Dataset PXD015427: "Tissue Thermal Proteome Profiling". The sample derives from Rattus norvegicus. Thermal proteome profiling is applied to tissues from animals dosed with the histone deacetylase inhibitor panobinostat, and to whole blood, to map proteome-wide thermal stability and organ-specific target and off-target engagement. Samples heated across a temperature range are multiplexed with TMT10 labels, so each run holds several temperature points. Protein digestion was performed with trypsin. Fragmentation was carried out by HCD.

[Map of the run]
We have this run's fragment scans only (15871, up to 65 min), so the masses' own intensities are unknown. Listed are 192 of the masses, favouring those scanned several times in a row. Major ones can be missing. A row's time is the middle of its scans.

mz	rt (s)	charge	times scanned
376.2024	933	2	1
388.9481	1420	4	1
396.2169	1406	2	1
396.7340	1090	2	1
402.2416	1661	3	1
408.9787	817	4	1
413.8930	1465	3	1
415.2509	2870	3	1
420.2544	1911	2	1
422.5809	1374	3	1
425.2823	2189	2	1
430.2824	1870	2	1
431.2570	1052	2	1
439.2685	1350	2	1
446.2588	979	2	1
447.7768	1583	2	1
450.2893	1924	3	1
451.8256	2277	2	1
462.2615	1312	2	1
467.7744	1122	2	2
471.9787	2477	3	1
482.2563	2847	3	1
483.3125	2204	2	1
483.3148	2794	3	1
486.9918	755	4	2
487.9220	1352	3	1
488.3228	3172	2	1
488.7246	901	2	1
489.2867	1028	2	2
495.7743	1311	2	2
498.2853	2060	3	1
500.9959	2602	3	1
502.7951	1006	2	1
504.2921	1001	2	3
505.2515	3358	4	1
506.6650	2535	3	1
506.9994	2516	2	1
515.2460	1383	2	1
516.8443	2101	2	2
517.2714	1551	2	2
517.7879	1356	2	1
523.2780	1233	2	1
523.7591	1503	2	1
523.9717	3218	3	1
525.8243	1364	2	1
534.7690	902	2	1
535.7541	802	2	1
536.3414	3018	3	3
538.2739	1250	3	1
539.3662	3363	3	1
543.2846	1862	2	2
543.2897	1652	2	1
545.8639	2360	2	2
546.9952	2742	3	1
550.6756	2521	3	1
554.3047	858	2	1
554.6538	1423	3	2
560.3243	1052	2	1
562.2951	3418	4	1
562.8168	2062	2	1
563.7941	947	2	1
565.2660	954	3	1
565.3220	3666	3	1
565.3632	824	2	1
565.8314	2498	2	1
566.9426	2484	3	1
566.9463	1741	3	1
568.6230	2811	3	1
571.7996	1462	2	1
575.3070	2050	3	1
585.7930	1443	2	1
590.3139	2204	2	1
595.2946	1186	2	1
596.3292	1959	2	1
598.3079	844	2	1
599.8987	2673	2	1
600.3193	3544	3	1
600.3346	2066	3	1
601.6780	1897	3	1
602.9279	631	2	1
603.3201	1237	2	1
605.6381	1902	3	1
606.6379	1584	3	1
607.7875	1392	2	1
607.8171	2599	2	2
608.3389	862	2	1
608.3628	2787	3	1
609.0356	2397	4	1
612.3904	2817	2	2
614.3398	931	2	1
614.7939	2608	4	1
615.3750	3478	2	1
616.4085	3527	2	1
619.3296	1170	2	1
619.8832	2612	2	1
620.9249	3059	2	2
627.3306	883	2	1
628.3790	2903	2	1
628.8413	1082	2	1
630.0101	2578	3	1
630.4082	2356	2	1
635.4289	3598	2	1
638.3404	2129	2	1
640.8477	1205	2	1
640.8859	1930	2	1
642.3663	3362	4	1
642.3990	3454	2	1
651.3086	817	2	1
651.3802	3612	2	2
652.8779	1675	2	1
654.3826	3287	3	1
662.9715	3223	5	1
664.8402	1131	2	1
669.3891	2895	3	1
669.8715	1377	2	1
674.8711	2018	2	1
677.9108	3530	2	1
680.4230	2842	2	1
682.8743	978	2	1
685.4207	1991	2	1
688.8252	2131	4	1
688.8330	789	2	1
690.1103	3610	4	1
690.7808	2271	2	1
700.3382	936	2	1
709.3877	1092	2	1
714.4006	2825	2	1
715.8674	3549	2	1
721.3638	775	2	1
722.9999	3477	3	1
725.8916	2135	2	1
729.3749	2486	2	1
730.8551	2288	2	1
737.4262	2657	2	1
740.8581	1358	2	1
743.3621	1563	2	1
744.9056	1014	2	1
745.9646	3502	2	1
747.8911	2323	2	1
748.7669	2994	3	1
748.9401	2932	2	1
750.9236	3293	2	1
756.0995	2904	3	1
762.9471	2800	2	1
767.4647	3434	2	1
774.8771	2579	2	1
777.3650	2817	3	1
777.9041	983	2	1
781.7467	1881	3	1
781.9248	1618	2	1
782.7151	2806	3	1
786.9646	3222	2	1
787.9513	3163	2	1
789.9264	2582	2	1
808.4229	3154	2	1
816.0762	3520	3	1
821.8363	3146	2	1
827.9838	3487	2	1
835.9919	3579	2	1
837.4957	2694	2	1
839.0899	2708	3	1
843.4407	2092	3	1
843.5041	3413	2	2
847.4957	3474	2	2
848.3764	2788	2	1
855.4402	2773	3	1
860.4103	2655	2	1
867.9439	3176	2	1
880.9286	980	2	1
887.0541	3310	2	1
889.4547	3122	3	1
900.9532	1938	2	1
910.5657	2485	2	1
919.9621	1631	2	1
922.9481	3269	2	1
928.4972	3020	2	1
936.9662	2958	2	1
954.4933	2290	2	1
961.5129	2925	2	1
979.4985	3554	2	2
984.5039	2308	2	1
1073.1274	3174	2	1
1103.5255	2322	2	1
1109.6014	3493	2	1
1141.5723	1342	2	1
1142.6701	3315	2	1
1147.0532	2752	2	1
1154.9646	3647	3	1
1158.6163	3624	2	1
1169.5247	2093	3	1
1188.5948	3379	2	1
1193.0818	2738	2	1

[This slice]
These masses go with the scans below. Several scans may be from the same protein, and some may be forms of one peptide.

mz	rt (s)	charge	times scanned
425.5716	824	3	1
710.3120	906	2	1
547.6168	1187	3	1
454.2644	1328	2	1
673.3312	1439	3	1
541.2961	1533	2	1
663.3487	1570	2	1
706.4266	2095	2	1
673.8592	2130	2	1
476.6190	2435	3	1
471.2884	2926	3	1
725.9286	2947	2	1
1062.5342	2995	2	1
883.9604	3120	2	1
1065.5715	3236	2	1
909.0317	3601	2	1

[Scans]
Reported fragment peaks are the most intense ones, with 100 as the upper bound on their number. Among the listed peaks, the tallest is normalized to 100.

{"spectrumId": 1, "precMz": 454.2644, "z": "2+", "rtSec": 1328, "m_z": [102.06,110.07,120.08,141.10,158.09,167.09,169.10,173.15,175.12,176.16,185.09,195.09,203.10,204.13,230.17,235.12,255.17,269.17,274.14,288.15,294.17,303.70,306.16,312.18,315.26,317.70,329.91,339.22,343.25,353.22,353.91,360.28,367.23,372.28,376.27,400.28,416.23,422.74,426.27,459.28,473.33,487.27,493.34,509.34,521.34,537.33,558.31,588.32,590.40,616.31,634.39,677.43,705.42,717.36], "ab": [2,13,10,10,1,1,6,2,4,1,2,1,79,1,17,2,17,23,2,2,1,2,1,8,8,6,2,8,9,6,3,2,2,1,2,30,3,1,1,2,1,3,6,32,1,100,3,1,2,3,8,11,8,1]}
Fragment annotation: 203.10 -> y2 +PS | 274.14 -> y3 +A | 343.25 -> b1 +[TMT6plex]-I | 400.28 -> b2 +G | 537.33 -> b3 +H | 634.39 -> b4 +P | 317.70 -> b4^2+ | 705.42 -> b5 +A | 353.22 -> b5^2+ | 185.09 -> y2-H2O | 315.26 -> a1 | 372.28 -> a2 | 509.34 -> a3 | 677.43 -> a5 | 141.10 -> int. PA-CO | 167.09 -> int. GH-CO | 169.10 -> int. PA | 195.09 -> int. GH | 235.12 -> int. HP | 306.16 -> int. HPA | 110.07 -> imm. H | 230.17 -> intact tag
Putative IDs:
#1 [TMT6plex]-IGHPAPS, probability 90%
Source protein: Peroxiredoxin-1 (Prdx1, Q63716)

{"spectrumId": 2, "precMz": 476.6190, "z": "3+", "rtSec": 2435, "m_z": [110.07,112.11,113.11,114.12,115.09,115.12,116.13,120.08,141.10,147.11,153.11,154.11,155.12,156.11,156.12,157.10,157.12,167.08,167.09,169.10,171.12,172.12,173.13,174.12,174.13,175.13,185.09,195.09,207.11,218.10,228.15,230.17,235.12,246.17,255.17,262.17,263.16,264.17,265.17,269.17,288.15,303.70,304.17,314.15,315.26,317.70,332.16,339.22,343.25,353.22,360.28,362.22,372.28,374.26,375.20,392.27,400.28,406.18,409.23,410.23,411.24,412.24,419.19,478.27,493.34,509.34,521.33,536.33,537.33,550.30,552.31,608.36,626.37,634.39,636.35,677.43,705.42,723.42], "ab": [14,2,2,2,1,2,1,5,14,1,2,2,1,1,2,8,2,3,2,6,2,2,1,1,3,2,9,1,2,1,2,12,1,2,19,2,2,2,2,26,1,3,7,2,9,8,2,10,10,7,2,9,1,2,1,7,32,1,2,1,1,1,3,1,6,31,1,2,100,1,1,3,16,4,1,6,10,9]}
Fragment annotation: nothing assigned
Putative IDs: no confident match

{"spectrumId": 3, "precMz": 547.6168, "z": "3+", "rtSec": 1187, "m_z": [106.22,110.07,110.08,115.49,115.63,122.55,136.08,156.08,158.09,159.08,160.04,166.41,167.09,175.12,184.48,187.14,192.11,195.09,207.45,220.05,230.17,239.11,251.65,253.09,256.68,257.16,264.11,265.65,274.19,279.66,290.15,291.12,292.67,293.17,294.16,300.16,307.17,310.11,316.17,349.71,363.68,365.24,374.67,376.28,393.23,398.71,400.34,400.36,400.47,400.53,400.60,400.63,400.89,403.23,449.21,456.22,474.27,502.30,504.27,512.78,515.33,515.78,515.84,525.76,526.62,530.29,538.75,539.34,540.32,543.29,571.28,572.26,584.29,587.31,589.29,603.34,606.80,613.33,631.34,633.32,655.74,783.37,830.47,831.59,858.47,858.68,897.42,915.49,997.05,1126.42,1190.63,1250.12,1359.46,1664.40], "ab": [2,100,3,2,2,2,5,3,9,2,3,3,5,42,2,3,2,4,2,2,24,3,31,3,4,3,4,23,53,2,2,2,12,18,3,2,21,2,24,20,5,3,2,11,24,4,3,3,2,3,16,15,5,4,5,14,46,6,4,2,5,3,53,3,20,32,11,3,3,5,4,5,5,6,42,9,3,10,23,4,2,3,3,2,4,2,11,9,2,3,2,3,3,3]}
Fragment annotation: 175.12 -> y1 +R | 274.19 -> y2 +V | 403.23 -> y3 +E | 474.27 -> y4 +A | 589.29 -> y5 +N[Deamidated] | 363.68 -> y6^2+ +H | 783.37 -> y7 +G | 897.42 -> y8 +N | 449.21 -> y8^2+ | 393.23 -> b1 +[TMT6plex]-Y | 530.29 -> b2 +H | 265.65 -> b2^2+ | 631.34 -> b3 +T | 316.17 -> b3^2+ | 858.47 -> b5 +IN | 915.49 -> b6 +G | 584.29 -> b8^2+ +HN[Deamidated] | 158.09 -> y1-NH3 | 257.16 -> y2-NH3 | 571.28 -> y5-H2O | 572.26 -> y5-NH3 | 613.33 -> b3-H2O | 307.17 -> b3-H2O^2+ | 365.24 -> a1 | 502.30 -> a2 | 603.34 -> a3 | 830.47 -> a5 | 167.09 -> int. GH-CO | 195.09 -> int. GH | 239.11 -> int. HT | 253.09 -> int. HN[Deamidated] | 300.16 -> int. AEV | 310.11 -> int. GHN[Deamidated] | 110.07 -> imm. H | 136.08 -> imm. Y | 230.17 -> intact tag
Putative IDs:
#1 [TMT6plex]-YHTINGHN[Deamidated]AEVR, probability 99%
Source protein: Heterogeneous nuclear ribonucleoproteins A2/B1 (Hnrnpa2b1, A7VJC2)

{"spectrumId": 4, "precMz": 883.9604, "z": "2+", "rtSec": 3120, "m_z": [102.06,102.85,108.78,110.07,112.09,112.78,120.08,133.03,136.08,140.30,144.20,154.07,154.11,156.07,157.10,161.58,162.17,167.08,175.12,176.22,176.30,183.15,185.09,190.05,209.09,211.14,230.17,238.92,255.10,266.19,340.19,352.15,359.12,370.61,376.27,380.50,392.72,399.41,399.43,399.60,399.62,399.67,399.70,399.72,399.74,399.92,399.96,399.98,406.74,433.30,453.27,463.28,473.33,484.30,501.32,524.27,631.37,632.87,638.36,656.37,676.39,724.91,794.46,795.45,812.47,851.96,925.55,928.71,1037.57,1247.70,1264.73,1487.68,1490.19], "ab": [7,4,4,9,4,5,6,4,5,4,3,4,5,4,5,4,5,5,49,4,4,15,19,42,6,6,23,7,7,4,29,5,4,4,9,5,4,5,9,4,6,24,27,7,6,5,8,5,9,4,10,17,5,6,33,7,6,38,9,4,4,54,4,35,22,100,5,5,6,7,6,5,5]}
Fragment annotation: 175.12 -> y1 +R | 501.32 -> y4 +AVR | 812.47 -> y7 +PVD | 406.74 -> y7^2+ | 925.55 -> y8 +L | 463.28 -> y8^2+ | 1264.73 -> y11 +PLE | 632.87 -> y11^2+ | 676.39 -> y12^2+ +S | 724.91 -> y13^2+ +P | 190.05 -> b1 +[Acetyl]-M[Oxidation] | 484.30 -> y4-NH3 | 794.46 -> y7-H2O | 795.45 -> y7-NH3 | 1037.57 -> y9-NH3 | 1247.70 -> y11-NH3 | 255.10 -> b2-CH4SO | 352.15 -> b3-CH4SO | 851.96 -> prec-CH4SO^2+ | 340.19 -> int. PLE | 453.27 -> int. PLEL | 524.27 -> int. PSPLE | 638.36 -> int. PVDAVR | 102.06 -> imm. E | 112.09 -> imm. R-NH3
Putative IDs:
#1 [Acetyl]-M[Oxidation]EPSPLELPVDAVRR, probability 99%
Source protein: Kynureninase (Kynu, P70712)

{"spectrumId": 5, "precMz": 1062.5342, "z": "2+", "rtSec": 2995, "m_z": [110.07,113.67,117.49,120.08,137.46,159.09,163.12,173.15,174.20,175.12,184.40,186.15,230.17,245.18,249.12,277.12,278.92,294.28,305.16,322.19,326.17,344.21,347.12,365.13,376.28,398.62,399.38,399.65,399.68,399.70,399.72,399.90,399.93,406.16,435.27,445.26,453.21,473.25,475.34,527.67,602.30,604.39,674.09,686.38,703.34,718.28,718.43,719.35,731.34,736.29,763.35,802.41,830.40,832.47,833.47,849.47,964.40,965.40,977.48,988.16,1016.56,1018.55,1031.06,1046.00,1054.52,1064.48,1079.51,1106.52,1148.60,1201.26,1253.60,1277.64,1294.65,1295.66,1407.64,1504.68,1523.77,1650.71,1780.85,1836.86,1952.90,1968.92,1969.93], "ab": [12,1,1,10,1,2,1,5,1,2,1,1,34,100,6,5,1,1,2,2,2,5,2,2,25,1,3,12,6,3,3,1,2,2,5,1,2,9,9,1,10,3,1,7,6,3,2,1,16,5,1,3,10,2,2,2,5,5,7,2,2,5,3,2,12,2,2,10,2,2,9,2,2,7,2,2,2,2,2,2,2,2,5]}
Fragment annotation: 376.28 -> y1 +K[TMT6plex] | 475.34 -> y2 +V | 604.39 -> y3 +E | 718.43 -> y4 +N | 832.47 -> y5 +N | 1018.55 -> y6 +W | 1294.65 -> y8 +FE | 1780.85 -> y12 | 344.21 -> b1 +[TMT6plex]-N | 473.25 -> b2 +E | 602.30 -> b3 +E | 731.34 -> b4 +E | 830.40 -> b5 +V | 977.48 -> b6 +F | 1106.52 -> b7 +E | 1277.64 -> y8-NH3 | 445.26 -> a2 | 703.34 -> a4 | 802.41 -> a5 | 120.08 -> imm. F | 159.09 -> imm. W | 230.17 -> intact tag
Putative IDs:
#1 [TMT6plex]-NEEEVFEWNNEVK[TMT6plex], probability 99%
Source protein: Alpha-aminoadipic semialdehyde dehydrogenase (Aldh7a1, Q64057)

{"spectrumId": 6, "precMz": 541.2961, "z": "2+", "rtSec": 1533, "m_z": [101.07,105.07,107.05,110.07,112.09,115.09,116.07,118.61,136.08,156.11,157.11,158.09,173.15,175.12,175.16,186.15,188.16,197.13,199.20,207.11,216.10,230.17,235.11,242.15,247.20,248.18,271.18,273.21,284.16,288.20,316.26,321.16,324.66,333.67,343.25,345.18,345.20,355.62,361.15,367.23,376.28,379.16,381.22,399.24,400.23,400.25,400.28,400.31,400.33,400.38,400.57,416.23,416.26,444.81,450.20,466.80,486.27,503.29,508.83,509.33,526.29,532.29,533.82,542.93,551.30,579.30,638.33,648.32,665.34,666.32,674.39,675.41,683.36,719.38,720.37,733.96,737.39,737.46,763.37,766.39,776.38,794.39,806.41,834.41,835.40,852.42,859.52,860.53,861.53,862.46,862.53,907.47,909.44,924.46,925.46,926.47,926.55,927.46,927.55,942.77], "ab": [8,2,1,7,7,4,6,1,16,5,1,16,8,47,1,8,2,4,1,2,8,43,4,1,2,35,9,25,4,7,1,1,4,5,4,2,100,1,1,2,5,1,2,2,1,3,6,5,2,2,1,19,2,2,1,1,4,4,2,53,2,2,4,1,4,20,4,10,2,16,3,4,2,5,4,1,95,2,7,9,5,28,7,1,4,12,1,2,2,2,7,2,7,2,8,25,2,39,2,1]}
Fragment annotation: 175.12 -> y1 +R | 288.20 -> y2 +I | 416.26 -> y3 +Q | 503.29 -> y4 +S | 737.39 -> y6 +AY | 345.20 -> b1 +[TMT6plex]-N[Deamidated] | 416.23 -> b2 +A | 579.30 -> b3 +Y | 666.32 -> b4 +S | 794.39 -> b5 +Q | 907.47 -> b6 +I | 157.11 -> y1-H2O | 158.09 -> y1-NH3 | 271.18 -> y2-NH3 | 399.24 -> y3-NH3 | 486.27 -> y4-NH3 | 719.38 -> y6-H2O | 720.37 -> y6-NH3 | 648.32 -> b4-H2O | 776.38 -> b5-H2O | 551.30 -> a3 | 638.33 -> a4 | 766.39 -> a5 | 532.29 -> prec-H2O^2+ | 207.11 -> int. AY-CO | 216.10 -> int. SQ | 235.11 -> int. AY | 242.15 -> int. QI | 361.15 -> int. YSQ-H2O | 379.16 -> int. YSQ | 450.20 -> int. AYSQ | 101.07 -> imm. Q | 112.09 -> imm. R-NH3 | 136.08 -> imm. Y | 230.17 -> intact tag
Putative IDs:
#1 [TMT6plex]-N[Deamidated]AYSQIR, probability 99%
Source protein: Alpha-aminoadipic semialdehyde dehydrogenase (Aldh7a1, Q64057)

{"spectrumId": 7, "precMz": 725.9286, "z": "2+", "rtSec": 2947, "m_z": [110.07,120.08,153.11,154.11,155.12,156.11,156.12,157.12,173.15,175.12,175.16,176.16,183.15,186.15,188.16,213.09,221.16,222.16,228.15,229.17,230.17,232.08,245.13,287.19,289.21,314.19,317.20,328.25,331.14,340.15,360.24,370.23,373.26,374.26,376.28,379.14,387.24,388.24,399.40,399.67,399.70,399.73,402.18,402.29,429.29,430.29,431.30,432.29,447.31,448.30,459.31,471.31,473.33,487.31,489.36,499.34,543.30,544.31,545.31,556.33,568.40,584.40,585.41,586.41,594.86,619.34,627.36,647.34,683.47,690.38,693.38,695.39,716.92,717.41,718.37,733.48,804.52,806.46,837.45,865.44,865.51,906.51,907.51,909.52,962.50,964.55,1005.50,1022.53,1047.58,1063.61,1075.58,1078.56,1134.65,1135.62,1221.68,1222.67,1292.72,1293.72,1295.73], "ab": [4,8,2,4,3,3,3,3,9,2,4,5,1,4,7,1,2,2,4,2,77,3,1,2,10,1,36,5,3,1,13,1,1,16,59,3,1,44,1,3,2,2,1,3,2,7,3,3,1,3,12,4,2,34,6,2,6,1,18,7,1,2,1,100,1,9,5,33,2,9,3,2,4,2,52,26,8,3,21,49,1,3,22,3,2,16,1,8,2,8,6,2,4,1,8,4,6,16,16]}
Fragment annotation: 376.28 -> y1 +K[TMT6plex] | 489.36 -> y2 +I | 586.41 -> y3 +P | 733.48 -> y4 +F | 804.52 -> y5 +A | 964.55 -> y6 +C[Carbamidomethyl] | 1063.61 -> y7 +V | 1134.65 -> y8 +A | 317.20 -> b1 +[TMT6plex]-S | 388.24 -> b2 +A | 487.31 -> b3 +V | 647.34 -> b4 +C[Carbamidomethyl] | 718.37 -> b5 +A | 865.44 -> b6 +F | 962.50 -> b7 +P | 1075.58 -> b8 +I | 568.40 -> y3-H2O | 370.23 -> b2-H2O | 289.21 -> a1 | 360.24 -> a2 | 459.31 -> a3 | 619.34 -> a4 | 690.38 -> a5 | 837.45 -> a6 | 1047.58 -> a8 | 716.92 -> prec-H2O^2+ | 717.41 -> prec-NH3^2+ | 232.08 -> int. C[Carbamidomethyl]A | 245.13 -> int. FP | 331.14 -> int. AVC[Carbamidomethyl] | 379.14 -> int. C[Carbamidomethyl]AF | 402.18 -> int. AVC[Carbamidomethyl]A | 120.08 -> imm. F | 230.17 -> intact tag
Putative IDs:
#1 [TMT6plex]-SAVC[Carbamidomethyl]AFPIK[TMT6plex], probability 99%
Source protein: Hepatocyte growth factor receptor (Met, P97523)

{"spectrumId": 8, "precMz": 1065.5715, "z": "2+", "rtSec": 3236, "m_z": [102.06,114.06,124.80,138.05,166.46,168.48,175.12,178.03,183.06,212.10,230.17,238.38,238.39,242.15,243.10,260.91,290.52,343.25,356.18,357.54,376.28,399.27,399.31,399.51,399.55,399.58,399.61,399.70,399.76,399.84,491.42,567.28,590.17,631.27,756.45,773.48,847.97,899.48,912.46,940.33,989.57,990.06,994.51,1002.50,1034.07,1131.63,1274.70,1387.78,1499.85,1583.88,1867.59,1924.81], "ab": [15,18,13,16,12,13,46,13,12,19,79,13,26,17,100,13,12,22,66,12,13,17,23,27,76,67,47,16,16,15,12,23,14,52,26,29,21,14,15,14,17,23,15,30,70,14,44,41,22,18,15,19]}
Fragment annotation: 175.12 -> y1 +R | 773.48 -> y5 | 1499.85 -> y11 | 114.06 -> b1 +[Acetyl]-A | 243.10 -> b2 +E | 356.18 -> b3 +L | 631.27 -> b5 +QM[Oxidation] | 756.45 -> y5-NH3 | 567.28 -> b5-CH4SO | 102.06 -> imm. E | 230.17 -> intact tag
Putative IDs:
#1 [Acetyl]-AELQM[Oxidation]LLEEEIPSGK[TMT6plex]R, probability 90%
Source protein: Abl interactor 1 (Abi1, Q9QZM5)

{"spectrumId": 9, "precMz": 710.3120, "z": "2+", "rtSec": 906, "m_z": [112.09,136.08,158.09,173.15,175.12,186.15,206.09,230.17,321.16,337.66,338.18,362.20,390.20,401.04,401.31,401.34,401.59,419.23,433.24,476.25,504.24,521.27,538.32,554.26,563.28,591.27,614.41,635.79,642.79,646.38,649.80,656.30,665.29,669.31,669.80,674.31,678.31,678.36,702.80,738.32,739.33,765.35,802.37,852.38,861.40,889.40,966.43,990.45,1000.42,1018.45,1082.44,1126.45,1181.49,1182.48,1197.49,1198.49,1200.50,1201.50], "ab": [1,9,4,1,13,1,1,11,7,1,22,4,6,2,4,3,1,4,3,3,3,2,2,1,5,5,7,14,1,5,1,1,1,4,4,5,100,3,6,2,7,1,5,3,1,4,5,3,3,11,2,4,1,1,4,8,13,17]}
Fragment annotation: 175.12 -> y1 +R | 338.18 -> y2 +Y | 554.26 -> y4 +SE | 390.20 -> b1 +[TMT6plex]-C[Carbamidomethyl] | 504.24 -> b2 +N | 591.27 -> b3 +S | 738.32 -> b4 +M[Oxidation] | 1082.44 -> b7 +QSE | 158.09 -> y1-NH3 | 321.16 -> y2-NH3 | 665.29 -> y5-NH3 | 765.35 -> y6-CH4SO | 852.38 -> y7-CH4SO | 966.43 -> y8-CH4SO | 674.31 -> b4-CH4SO | 802.37 -> b5-CH4SO | 889.40 -> b6-CH4SO | 1018.45 -> b7-CH4SO | 362.20 -> a1 | 476.25 -> a2 | 563.28 -> a3 | 678.31 -> prec-CH4SO^2+ | 112.09 -> imm. R-NH3 | 136.08 -> imm. Y | 230.17 -> intact tag
Putative IDs:
#1 [TMT6plex]-C[Carbamidomethyl]NSM[Oxidation]QSEYR, probability 99%
Source protein: Syntaxin-4 (Stx4, Q08850)

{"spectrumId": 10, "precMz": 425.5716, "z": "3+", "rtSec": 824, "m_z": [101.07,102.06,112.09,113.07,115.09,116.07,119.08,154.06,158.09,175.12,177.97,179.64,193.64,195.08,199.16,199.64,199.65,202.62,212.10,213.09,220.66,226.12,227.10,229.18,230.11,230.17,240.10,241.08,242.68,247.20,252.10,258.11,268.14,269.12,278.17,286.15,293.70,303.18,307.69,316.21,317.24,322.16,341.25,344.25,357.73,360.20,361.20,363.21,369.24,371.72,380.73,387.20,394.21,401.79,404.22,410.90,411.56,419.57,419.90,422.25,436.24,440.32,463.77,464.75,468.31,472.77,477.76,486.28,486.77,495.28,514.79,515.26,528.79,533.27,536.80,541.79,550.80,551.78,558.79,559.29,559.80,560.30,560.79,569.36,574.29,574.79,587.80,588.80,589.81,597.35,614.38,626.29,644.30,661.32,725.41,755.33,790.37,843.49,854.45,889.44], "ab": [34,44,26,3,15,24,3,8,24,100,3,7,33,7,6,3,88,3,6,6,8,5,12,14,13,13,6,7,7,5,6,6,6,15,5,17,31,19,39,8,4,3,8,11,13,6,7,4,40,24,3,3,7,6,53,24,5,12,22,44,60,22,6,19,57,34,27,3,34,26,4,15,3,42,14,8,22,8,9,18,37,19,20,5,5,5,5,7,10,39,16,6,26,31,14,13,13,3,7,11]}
Fragment annotation: 175.12 -> y1 +R | 303.18 -> y2 +Q | 404.22 -> y3 +T | 202.62 -> y3^2+ | 533.27 -> y4 +E | 661.32 -> y5 +Q | 790.37 -> y6 +E | 889.44 -> y7 +V | 193.64 -> b1^2+ +[TMT6plex]-R | 614.38 -> b3 +VE | 307.69 -> b3^2+ | 371.72 -> b4^2+ +Q | 436.24 -> b5^2+ +E | 486.77 -> b6^2+ +T | 550.80 -> b7^2+ +Q | 158.09 -> y1-NH3 | 286.15 -> y2-NH3 | 387.20 -> y3-NH3 | 515.26 -> y4-H2O | 644.30 -> y5-NH3 | 322.16 -> y5-H2O^2+ | 468.31 -> b2-NH3 | 597.35 -> b3-NH3 | 725.41 -> b4-NH3 | 363.21 -> b4-NH3^2+ | 854.45 -> b5-NH3 | 477.76 -> b6-H2O^2+ | 541.79 -> b7-H2O^2+ | 419.57 -> prec-H2O^3+ | 419.90 -> prec-NH3^3+ | 212.10 -> int. TQ-H2O | 230.11 -> int. TQ | 240.10 -> int. EQ-H2O | 258.11 -> int. EQ | 101.07 -> imm. Q | 102.06 -> imm. E | 112.09 -> imm. R-NH3 | 230.17 -> intact tag
Putative IDs:
#1 [TMT6plex]-RVEQETQR, probability 99%
Source protein: RCG41048, isoform CRA_a (Akap9, A6K272)

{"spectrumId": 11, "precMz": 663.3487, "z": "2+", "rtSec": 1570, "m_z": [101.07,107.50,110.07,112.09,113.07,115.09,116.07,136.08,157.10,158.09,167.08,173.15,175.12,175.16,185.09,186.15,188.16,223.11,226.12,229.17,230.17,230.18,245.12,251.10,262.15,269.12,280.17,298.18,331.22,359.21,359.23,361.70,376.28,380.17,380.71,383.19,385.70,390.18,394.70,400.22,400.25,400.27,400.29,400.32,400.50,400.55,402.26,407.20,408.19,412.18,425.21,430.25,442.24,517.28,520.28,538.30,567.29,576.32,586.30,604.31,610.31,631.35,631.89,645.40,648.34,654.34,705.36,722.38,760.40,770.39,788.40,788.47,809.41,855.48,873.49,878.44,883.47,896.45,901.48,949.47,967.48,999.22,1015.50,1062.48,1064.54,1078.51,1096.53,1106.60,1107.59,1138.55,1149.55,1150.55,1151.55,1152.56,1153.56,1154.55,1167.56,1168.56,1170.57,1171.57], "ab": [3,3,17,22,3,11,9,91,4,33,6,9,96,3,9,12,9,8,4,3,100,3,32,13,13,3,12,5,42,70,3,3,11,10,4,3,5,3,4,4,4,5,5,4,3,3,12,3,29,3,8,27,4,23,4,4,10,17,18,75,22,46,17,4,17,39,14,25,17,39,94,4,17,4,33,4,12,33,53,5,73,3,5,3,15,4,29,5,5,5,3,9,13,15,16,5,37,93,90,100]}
Fragment annotation: 175.12 -> y1 +R | 262.15 -> y2 +S | 425.21 -> y3 +Y | 538.30 -> y4 +I | 722.38 -> y6 +PS | 361.70 -> y6^2+ | 809.41 -> y7 +S | 896.45 -> y8 +S | 967.48 -> y9 +A | 359.21 -> b1 +[TMT6plex]-E | 430.25 -> b2 +A | 517.28 -> b3 +S | 604.31 -> b4 +S | 788.40 -> b6 +PS | 901.48 -> b7 +I | 1064.54 -> b8 +Y | 158.09 -> y1-NH3 | 245.12 -> y2-NH3 | 407.20 -> y3-H2O | 408.19 -> y3-NH3 | 705.36 -> y6-NH3 | 878.44 -> y8-H2O | 949.47 -> y9-H2O | 586.30 -> b4-H2O | 770.39 -> b6-H2O | 883.47 -> b7-H2O | 331.22 -> a1 | 402.26 -> a2 | 576.32 -> a4 | 760.40 -> a6 | 873.49 -> a7 | 654.34 -> prec-H2O^2+ | 157.10 -> int. SP-CO | 167.08 -> int. SP-H2O | 185.09 -> int. SP | 223.11 -> int. YS-CO | 251.10 -> int. YS | 280.17 -> int. PSI-H2O | 298.18 -> int. PSI | 112.09 -> imm. R-NH3 | 136.08 -> imm. Y | 230.17 -> intact tag
Putative IDs:
#1 [TMT6plex]-EASSPSIYSR, probability 99%
Source protein: Vascular endothelial growth factor receptor 3 (Flt4, Q91ZT1)

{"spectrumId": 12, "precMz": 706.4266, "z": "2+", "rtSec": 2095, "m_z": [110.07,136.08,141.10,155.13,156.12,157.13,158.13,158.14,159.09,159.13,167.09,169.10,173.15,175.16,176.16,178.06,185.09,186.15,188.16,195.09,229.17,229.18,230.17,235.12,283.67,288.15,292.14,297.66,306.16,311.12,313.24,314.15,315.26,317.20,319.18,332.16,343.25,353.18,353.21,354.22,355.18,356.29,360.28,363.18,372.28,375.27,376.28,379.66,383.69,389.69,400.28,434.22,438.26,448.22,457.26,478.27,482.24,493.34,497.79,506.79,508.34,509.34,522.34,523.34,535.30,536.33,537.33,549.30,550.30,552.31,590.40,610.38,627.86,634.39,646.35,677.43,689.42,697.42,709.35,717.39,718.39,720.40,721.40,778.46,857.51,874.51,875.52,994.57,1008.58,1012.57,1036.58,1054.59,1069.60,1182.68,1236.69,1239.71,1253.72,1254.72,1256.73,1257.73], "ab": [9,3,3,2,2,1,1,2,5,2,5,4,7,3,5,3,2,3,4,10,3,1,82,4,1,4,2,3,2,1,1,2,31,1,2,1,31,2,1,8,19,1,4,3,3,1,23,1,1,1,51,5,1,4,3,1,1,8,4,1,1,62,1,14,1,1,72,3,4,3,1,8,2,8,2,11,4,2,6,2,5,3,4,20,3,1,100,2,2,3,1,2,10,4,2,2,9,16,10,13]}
Relative to scan 1, the neutral mass is about 504.32 Da heavier. Recurring here: scan 1's b1, b2, b3, b4 and b5^2+. Moved by the same mass: that scan's y3 to 778.46 (y5 here).
Fragment annotation: 376.28 -> y1 +K[TMT6plex] | 523.34 -> y2 +F | 610.38 -> y3 +S | 354.22 -> y4^2+ +P | 778.46 -> y5 +A | 875.52 -> y6 +P | 438.26 -> y6^2+ | 1012.57 -> y7 +H | 506.79 -> y7^2+ | 1069.60 -> y8 +G | 535.30 -> y8^2+ | 343.25 -> b1 +[TMT6plex]-I | 400.28 -> b2 +G | 537.33 -> b3 +H | 634.39 -> b4 +P | 353.21 -> b5^2+ +A | 1036.58 -> b8 +PSF | 689.42 -> y4-H2O | 857.51 -> y6-H2O | 994.57 -> y7-H2O | 497.79 -> y7-H2O^2+ | 315.26 -> a1 | 372.28 -> a2 | 509.34 -> a3 | 1008.58 -> a8 | 697.42 -> prec-H2O^2+ | 141.10 -> int. PA-CO | 167.09 -> int. GH-CO | 169.10 -> int. PA | 185.09 -> int. PS | 195.09 -> int. GH | 235.12 -> int. HP | 292.14 -> int. GHP | 306.16 -> int. HPA | 314.15 -> int. PSF-H2O | 332.16 -> int. PSF | 353.18 -> int. PAPS | 363.18 -> int. GHPA | 110.07 -> imm. H | 230.17 -> intact tag
Putative IDs:
#1 [TMT6plex]-IGHPAPSFK[TMT6plex], probability 99%
Source protein: Peroxiredoxin-1 (Prdx1, Q63716)

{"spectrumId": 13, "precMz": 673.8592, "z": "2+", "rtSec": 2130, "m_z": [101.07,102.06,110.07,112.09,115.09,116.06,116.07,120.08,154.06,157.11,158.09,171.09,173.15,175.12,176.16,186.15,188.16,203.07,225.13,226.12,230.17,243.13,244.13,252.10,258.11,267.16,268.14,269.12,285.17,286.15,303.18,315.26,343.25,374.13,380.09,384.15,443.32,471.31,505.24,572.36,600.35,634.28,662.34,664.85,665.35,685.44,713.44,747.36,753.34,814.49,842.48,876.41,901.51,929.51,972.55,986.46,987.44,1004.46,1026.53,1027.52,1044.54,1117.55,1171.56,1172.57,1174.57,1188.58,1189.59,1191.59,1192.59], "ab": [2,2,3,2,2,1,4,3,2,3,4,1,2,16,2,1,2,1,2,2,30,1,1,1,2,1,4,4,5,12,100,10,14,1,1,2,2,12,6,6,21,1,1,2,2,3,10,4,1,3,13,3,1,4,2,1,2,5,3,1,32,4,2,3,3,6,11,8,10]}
Fragment annotation: 175.12 -> y1 +R | 303.18 -> y2 +Q | 505.24 -> y4 +SD | 634.28 -> y5 +E | 747.36 -> y6 +L | 876.41 -> y7 +E | 1004.46 -> y8 +Q | 343.25 -> b1 +[TMT6plex]-L | 471.31 -> b2 +Q | 600.35 -> b3 +E | 713.44 -> b4 +L | 842.48 -> b5 +E | 929.51 -> b6 +S | 1044.54 -> b7 +D | 157.11 -> y1-H2O | 158.09 -> y1-NH3 | 285.17 -> y2-H2O | 286.15 -> y2-NH3 | 986.46 -> y8-H2O | 987.44 -> y8-NH3 | 1026.53 -> b7-H2O | 1027.52 -> b7-NH3 | 315.26 -> a1 | 443.32 -> a2 | 572.36 -> a3 | 685.44 -> a4 | 814.49 -> a5 | 901.51 -> a6 | 664.85 -> prec-H2O^2+ | 665.35 -> prec-NH3^2+ | 203.07 -> int. SD | 243.13 -> int. EL | 258.11 -> int. QE | 101.07 -> imm. Q | 102.06 -> imm. E | 112.09 -> imm. R-NH3 | 230.17 -> intact tag
Putative IDs:
#1 [TMT6plex]-LQELESDQR, probability 99%
Source protein: RCG41048, isoform CRA_a (Akap9, A6K272)

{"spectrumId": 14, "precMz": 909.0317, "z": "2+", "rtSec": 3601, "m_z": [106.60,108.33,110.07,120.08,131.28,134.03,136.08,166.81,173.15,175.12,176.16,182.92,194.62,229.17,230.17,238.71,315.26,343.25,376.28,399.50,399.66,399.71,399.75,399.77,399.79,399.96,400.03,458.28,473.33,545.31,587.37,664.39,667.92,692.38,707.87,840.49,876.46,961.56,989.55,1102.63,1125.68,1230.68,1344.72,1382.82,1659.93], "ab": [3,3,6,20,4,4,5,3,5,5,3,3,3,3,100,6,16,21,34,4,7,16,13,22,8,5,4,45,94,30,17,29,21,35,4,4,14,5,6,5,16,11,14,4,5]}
Fragment annotation: 376.28 -> y1 +K[TMT6plex] | 473.33 -> y2 +P | 587.37 -> y3 +N | 1125.68 -> y8 | 343.25 -> b1 +[TMT6plex]-I | 458.28 -> b2 +D | 545.31 -> b3 +S | 692.38 -> b4 +F | 876.46 -> b6 +PS | 989.55 -> b7 +L | 1102.63 -> b8 +L | 1230.68 -> b9 +Q | 1344.72 -> b10 +N | 315.26 -> a1 | 664.39 -> a4 | 961.56 -> a7 | 120.08 -> imm. F | 230.17 -> intact tag
Putative IDs:
#1 [TMT6plex]-IDSFPSLLQNPK[TMT6plex], probability 99%
Source protein: Zinc finger protein 318 (Zfp318, F1M0H0)

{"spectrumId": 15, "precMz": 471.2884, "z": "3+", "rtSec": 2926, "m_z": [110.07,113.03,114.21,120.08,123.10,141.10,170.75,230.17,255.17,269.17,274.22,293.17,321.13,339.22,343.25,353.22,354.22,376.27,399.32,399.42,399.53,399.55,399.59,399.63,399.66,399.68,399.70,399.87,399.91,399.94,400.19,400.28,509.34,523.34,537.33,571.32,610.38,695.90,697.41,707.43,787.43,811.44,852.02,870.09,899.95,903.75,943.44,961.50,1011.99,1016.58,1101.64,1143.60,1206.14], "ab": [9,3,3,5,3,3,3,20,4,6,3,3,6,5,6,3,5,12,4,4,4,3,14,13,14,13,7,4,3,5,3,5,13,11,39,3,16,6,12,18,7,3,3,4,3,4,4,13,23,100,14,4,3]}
The same neutral mass as scan 12, in a different charge state, but 14 min later. Shared peaks include that scan's b1, b2, b3, b5^2+, y1, y2, y3 and y4^2+.
Fragment annotation: 376.27 -> y1 +K[TMT6plex] | 523.34 -> y2 +F | 610.38 -> y3 +S | 707.43 -> y4 +P | 354.22 -> y4^2+ | 343.25 -> b1 +[TMT6plex]-I | 400.28 -> b2 +G | 537.33 -> b3 +H | 269.17 -> b3^2+ | 353.22 -> b5^2+ +PA | 509.34 -> a3 | 110.07 -> imm. H | 120.08 -> imm. F | 230.17 -> intact tag
Putative IDs:
#1 [TMT6plex]-IGHPAPSFK[TMT6plex], probability 99%
Source protein: Peroxiredoxin-1 (Prdx1, Q63716)

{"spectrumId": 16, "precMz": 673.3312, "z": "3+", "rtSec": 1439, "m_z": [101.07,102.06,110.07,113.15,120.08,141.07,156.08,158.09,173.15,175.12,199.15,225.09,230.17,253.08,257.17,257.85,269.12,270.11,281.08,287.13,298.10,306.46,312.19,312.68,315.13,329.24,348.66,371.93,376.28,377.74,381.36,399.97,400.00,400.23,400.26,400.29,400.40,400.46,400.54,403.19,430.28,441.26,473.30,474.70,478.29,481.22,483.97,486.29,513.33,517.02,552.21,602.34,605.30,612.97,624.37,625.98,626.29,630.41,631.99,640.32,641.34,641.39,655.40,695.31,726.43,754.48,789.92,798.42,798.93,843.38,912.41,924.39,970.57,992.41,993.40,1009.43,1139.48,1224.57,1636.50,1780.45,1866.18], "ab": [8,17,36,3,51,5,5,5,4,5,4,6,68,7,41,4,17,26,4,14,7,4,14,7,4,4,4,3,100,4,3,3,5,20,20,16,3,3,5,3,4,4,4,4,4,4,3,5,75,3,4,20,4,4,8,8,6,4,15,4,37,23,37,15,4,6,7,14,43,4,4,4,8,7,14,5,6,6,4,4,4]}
Fragment annotation: nothing assigned
Putative IDs: none found

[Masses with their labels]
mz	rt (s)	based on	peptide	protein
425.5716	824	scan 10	[TMT6plex]-RVEQETQR	Akap9
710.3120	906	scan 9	[TMT6plex]-C[Carbamidomethyl]NSM[Oxidation]QSEYR	Stx4
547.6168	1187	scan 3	[TMT6plex]-YHTINGHN[Deamidated]AEVR	Hnrnpa2b1
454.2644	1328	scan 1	[TMT6plex]-IGHPAPS	Prdx1
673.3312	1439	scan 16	not assigned	-
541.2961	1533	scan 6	[TMT6plex]-N[Deamidated]AYSQIR	Aldh7a1
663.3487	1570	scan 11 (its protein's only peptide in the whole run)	[TMT6plex]-EASSPSIYSR	Flt4 (rests on one peptide)
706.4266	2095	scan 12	[TMT6plex]-IGHPAPSFK[TMT6plex]	Prdx1
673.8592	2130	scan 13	[TMT6plex]-LQELESDQR	Akap9
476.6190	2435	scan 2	not assigned	-
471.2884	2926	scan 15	[TMT6plex]-IGHPAPSFK[TMT6plex]	Prdx1
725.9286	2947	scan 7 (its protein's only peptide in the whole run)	[TMT6plex]-SAVC[Carbamidomethyl]AFPIK[TMT6plex]	Met (rests on one peptide)
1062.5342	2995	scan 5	[TMT6plex]-NEEEVFEWNNEVK[TMT6plex]	Aldh7a1
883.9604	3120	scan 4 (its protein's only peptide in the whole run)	[Acetyl]-M[Oxidation]EPSPLELPVDAVRR	Kynu (rests on one peptide)
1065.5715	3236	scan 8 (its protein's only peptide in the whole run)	[Acetyl]-AELQM[Oxidation]LLEEEIPSGK[TMT6plex]R	Abi1 (rests on one peptide)
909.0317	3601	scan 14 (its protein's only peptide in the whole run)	[TMT6plex]-IDSFPSLLQNPK[TMT6plex]	Zfp318 (rests on one peptide)

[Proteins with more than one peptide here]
- Scans 1, 12 and 15: 2 peptides of Peroxiredoxin-1 (Prdx1, Q63716). These scans cover residues 8-16 of its 199 residues.
- Scans 5 and 6: 2 peptides of Alpha-aminoadipic semialdehyde dehydrogenase (Aldh7a1, Q64057). These scans cover residues 352-358 and 440-452 of its 539 residues.
- Scans 10 and 13: 2 peptides of RCG41048, isoform CRA_a (Akap9, A6K272). These scans cover residues 401-408 and 1911-1919 of its 3834 residues.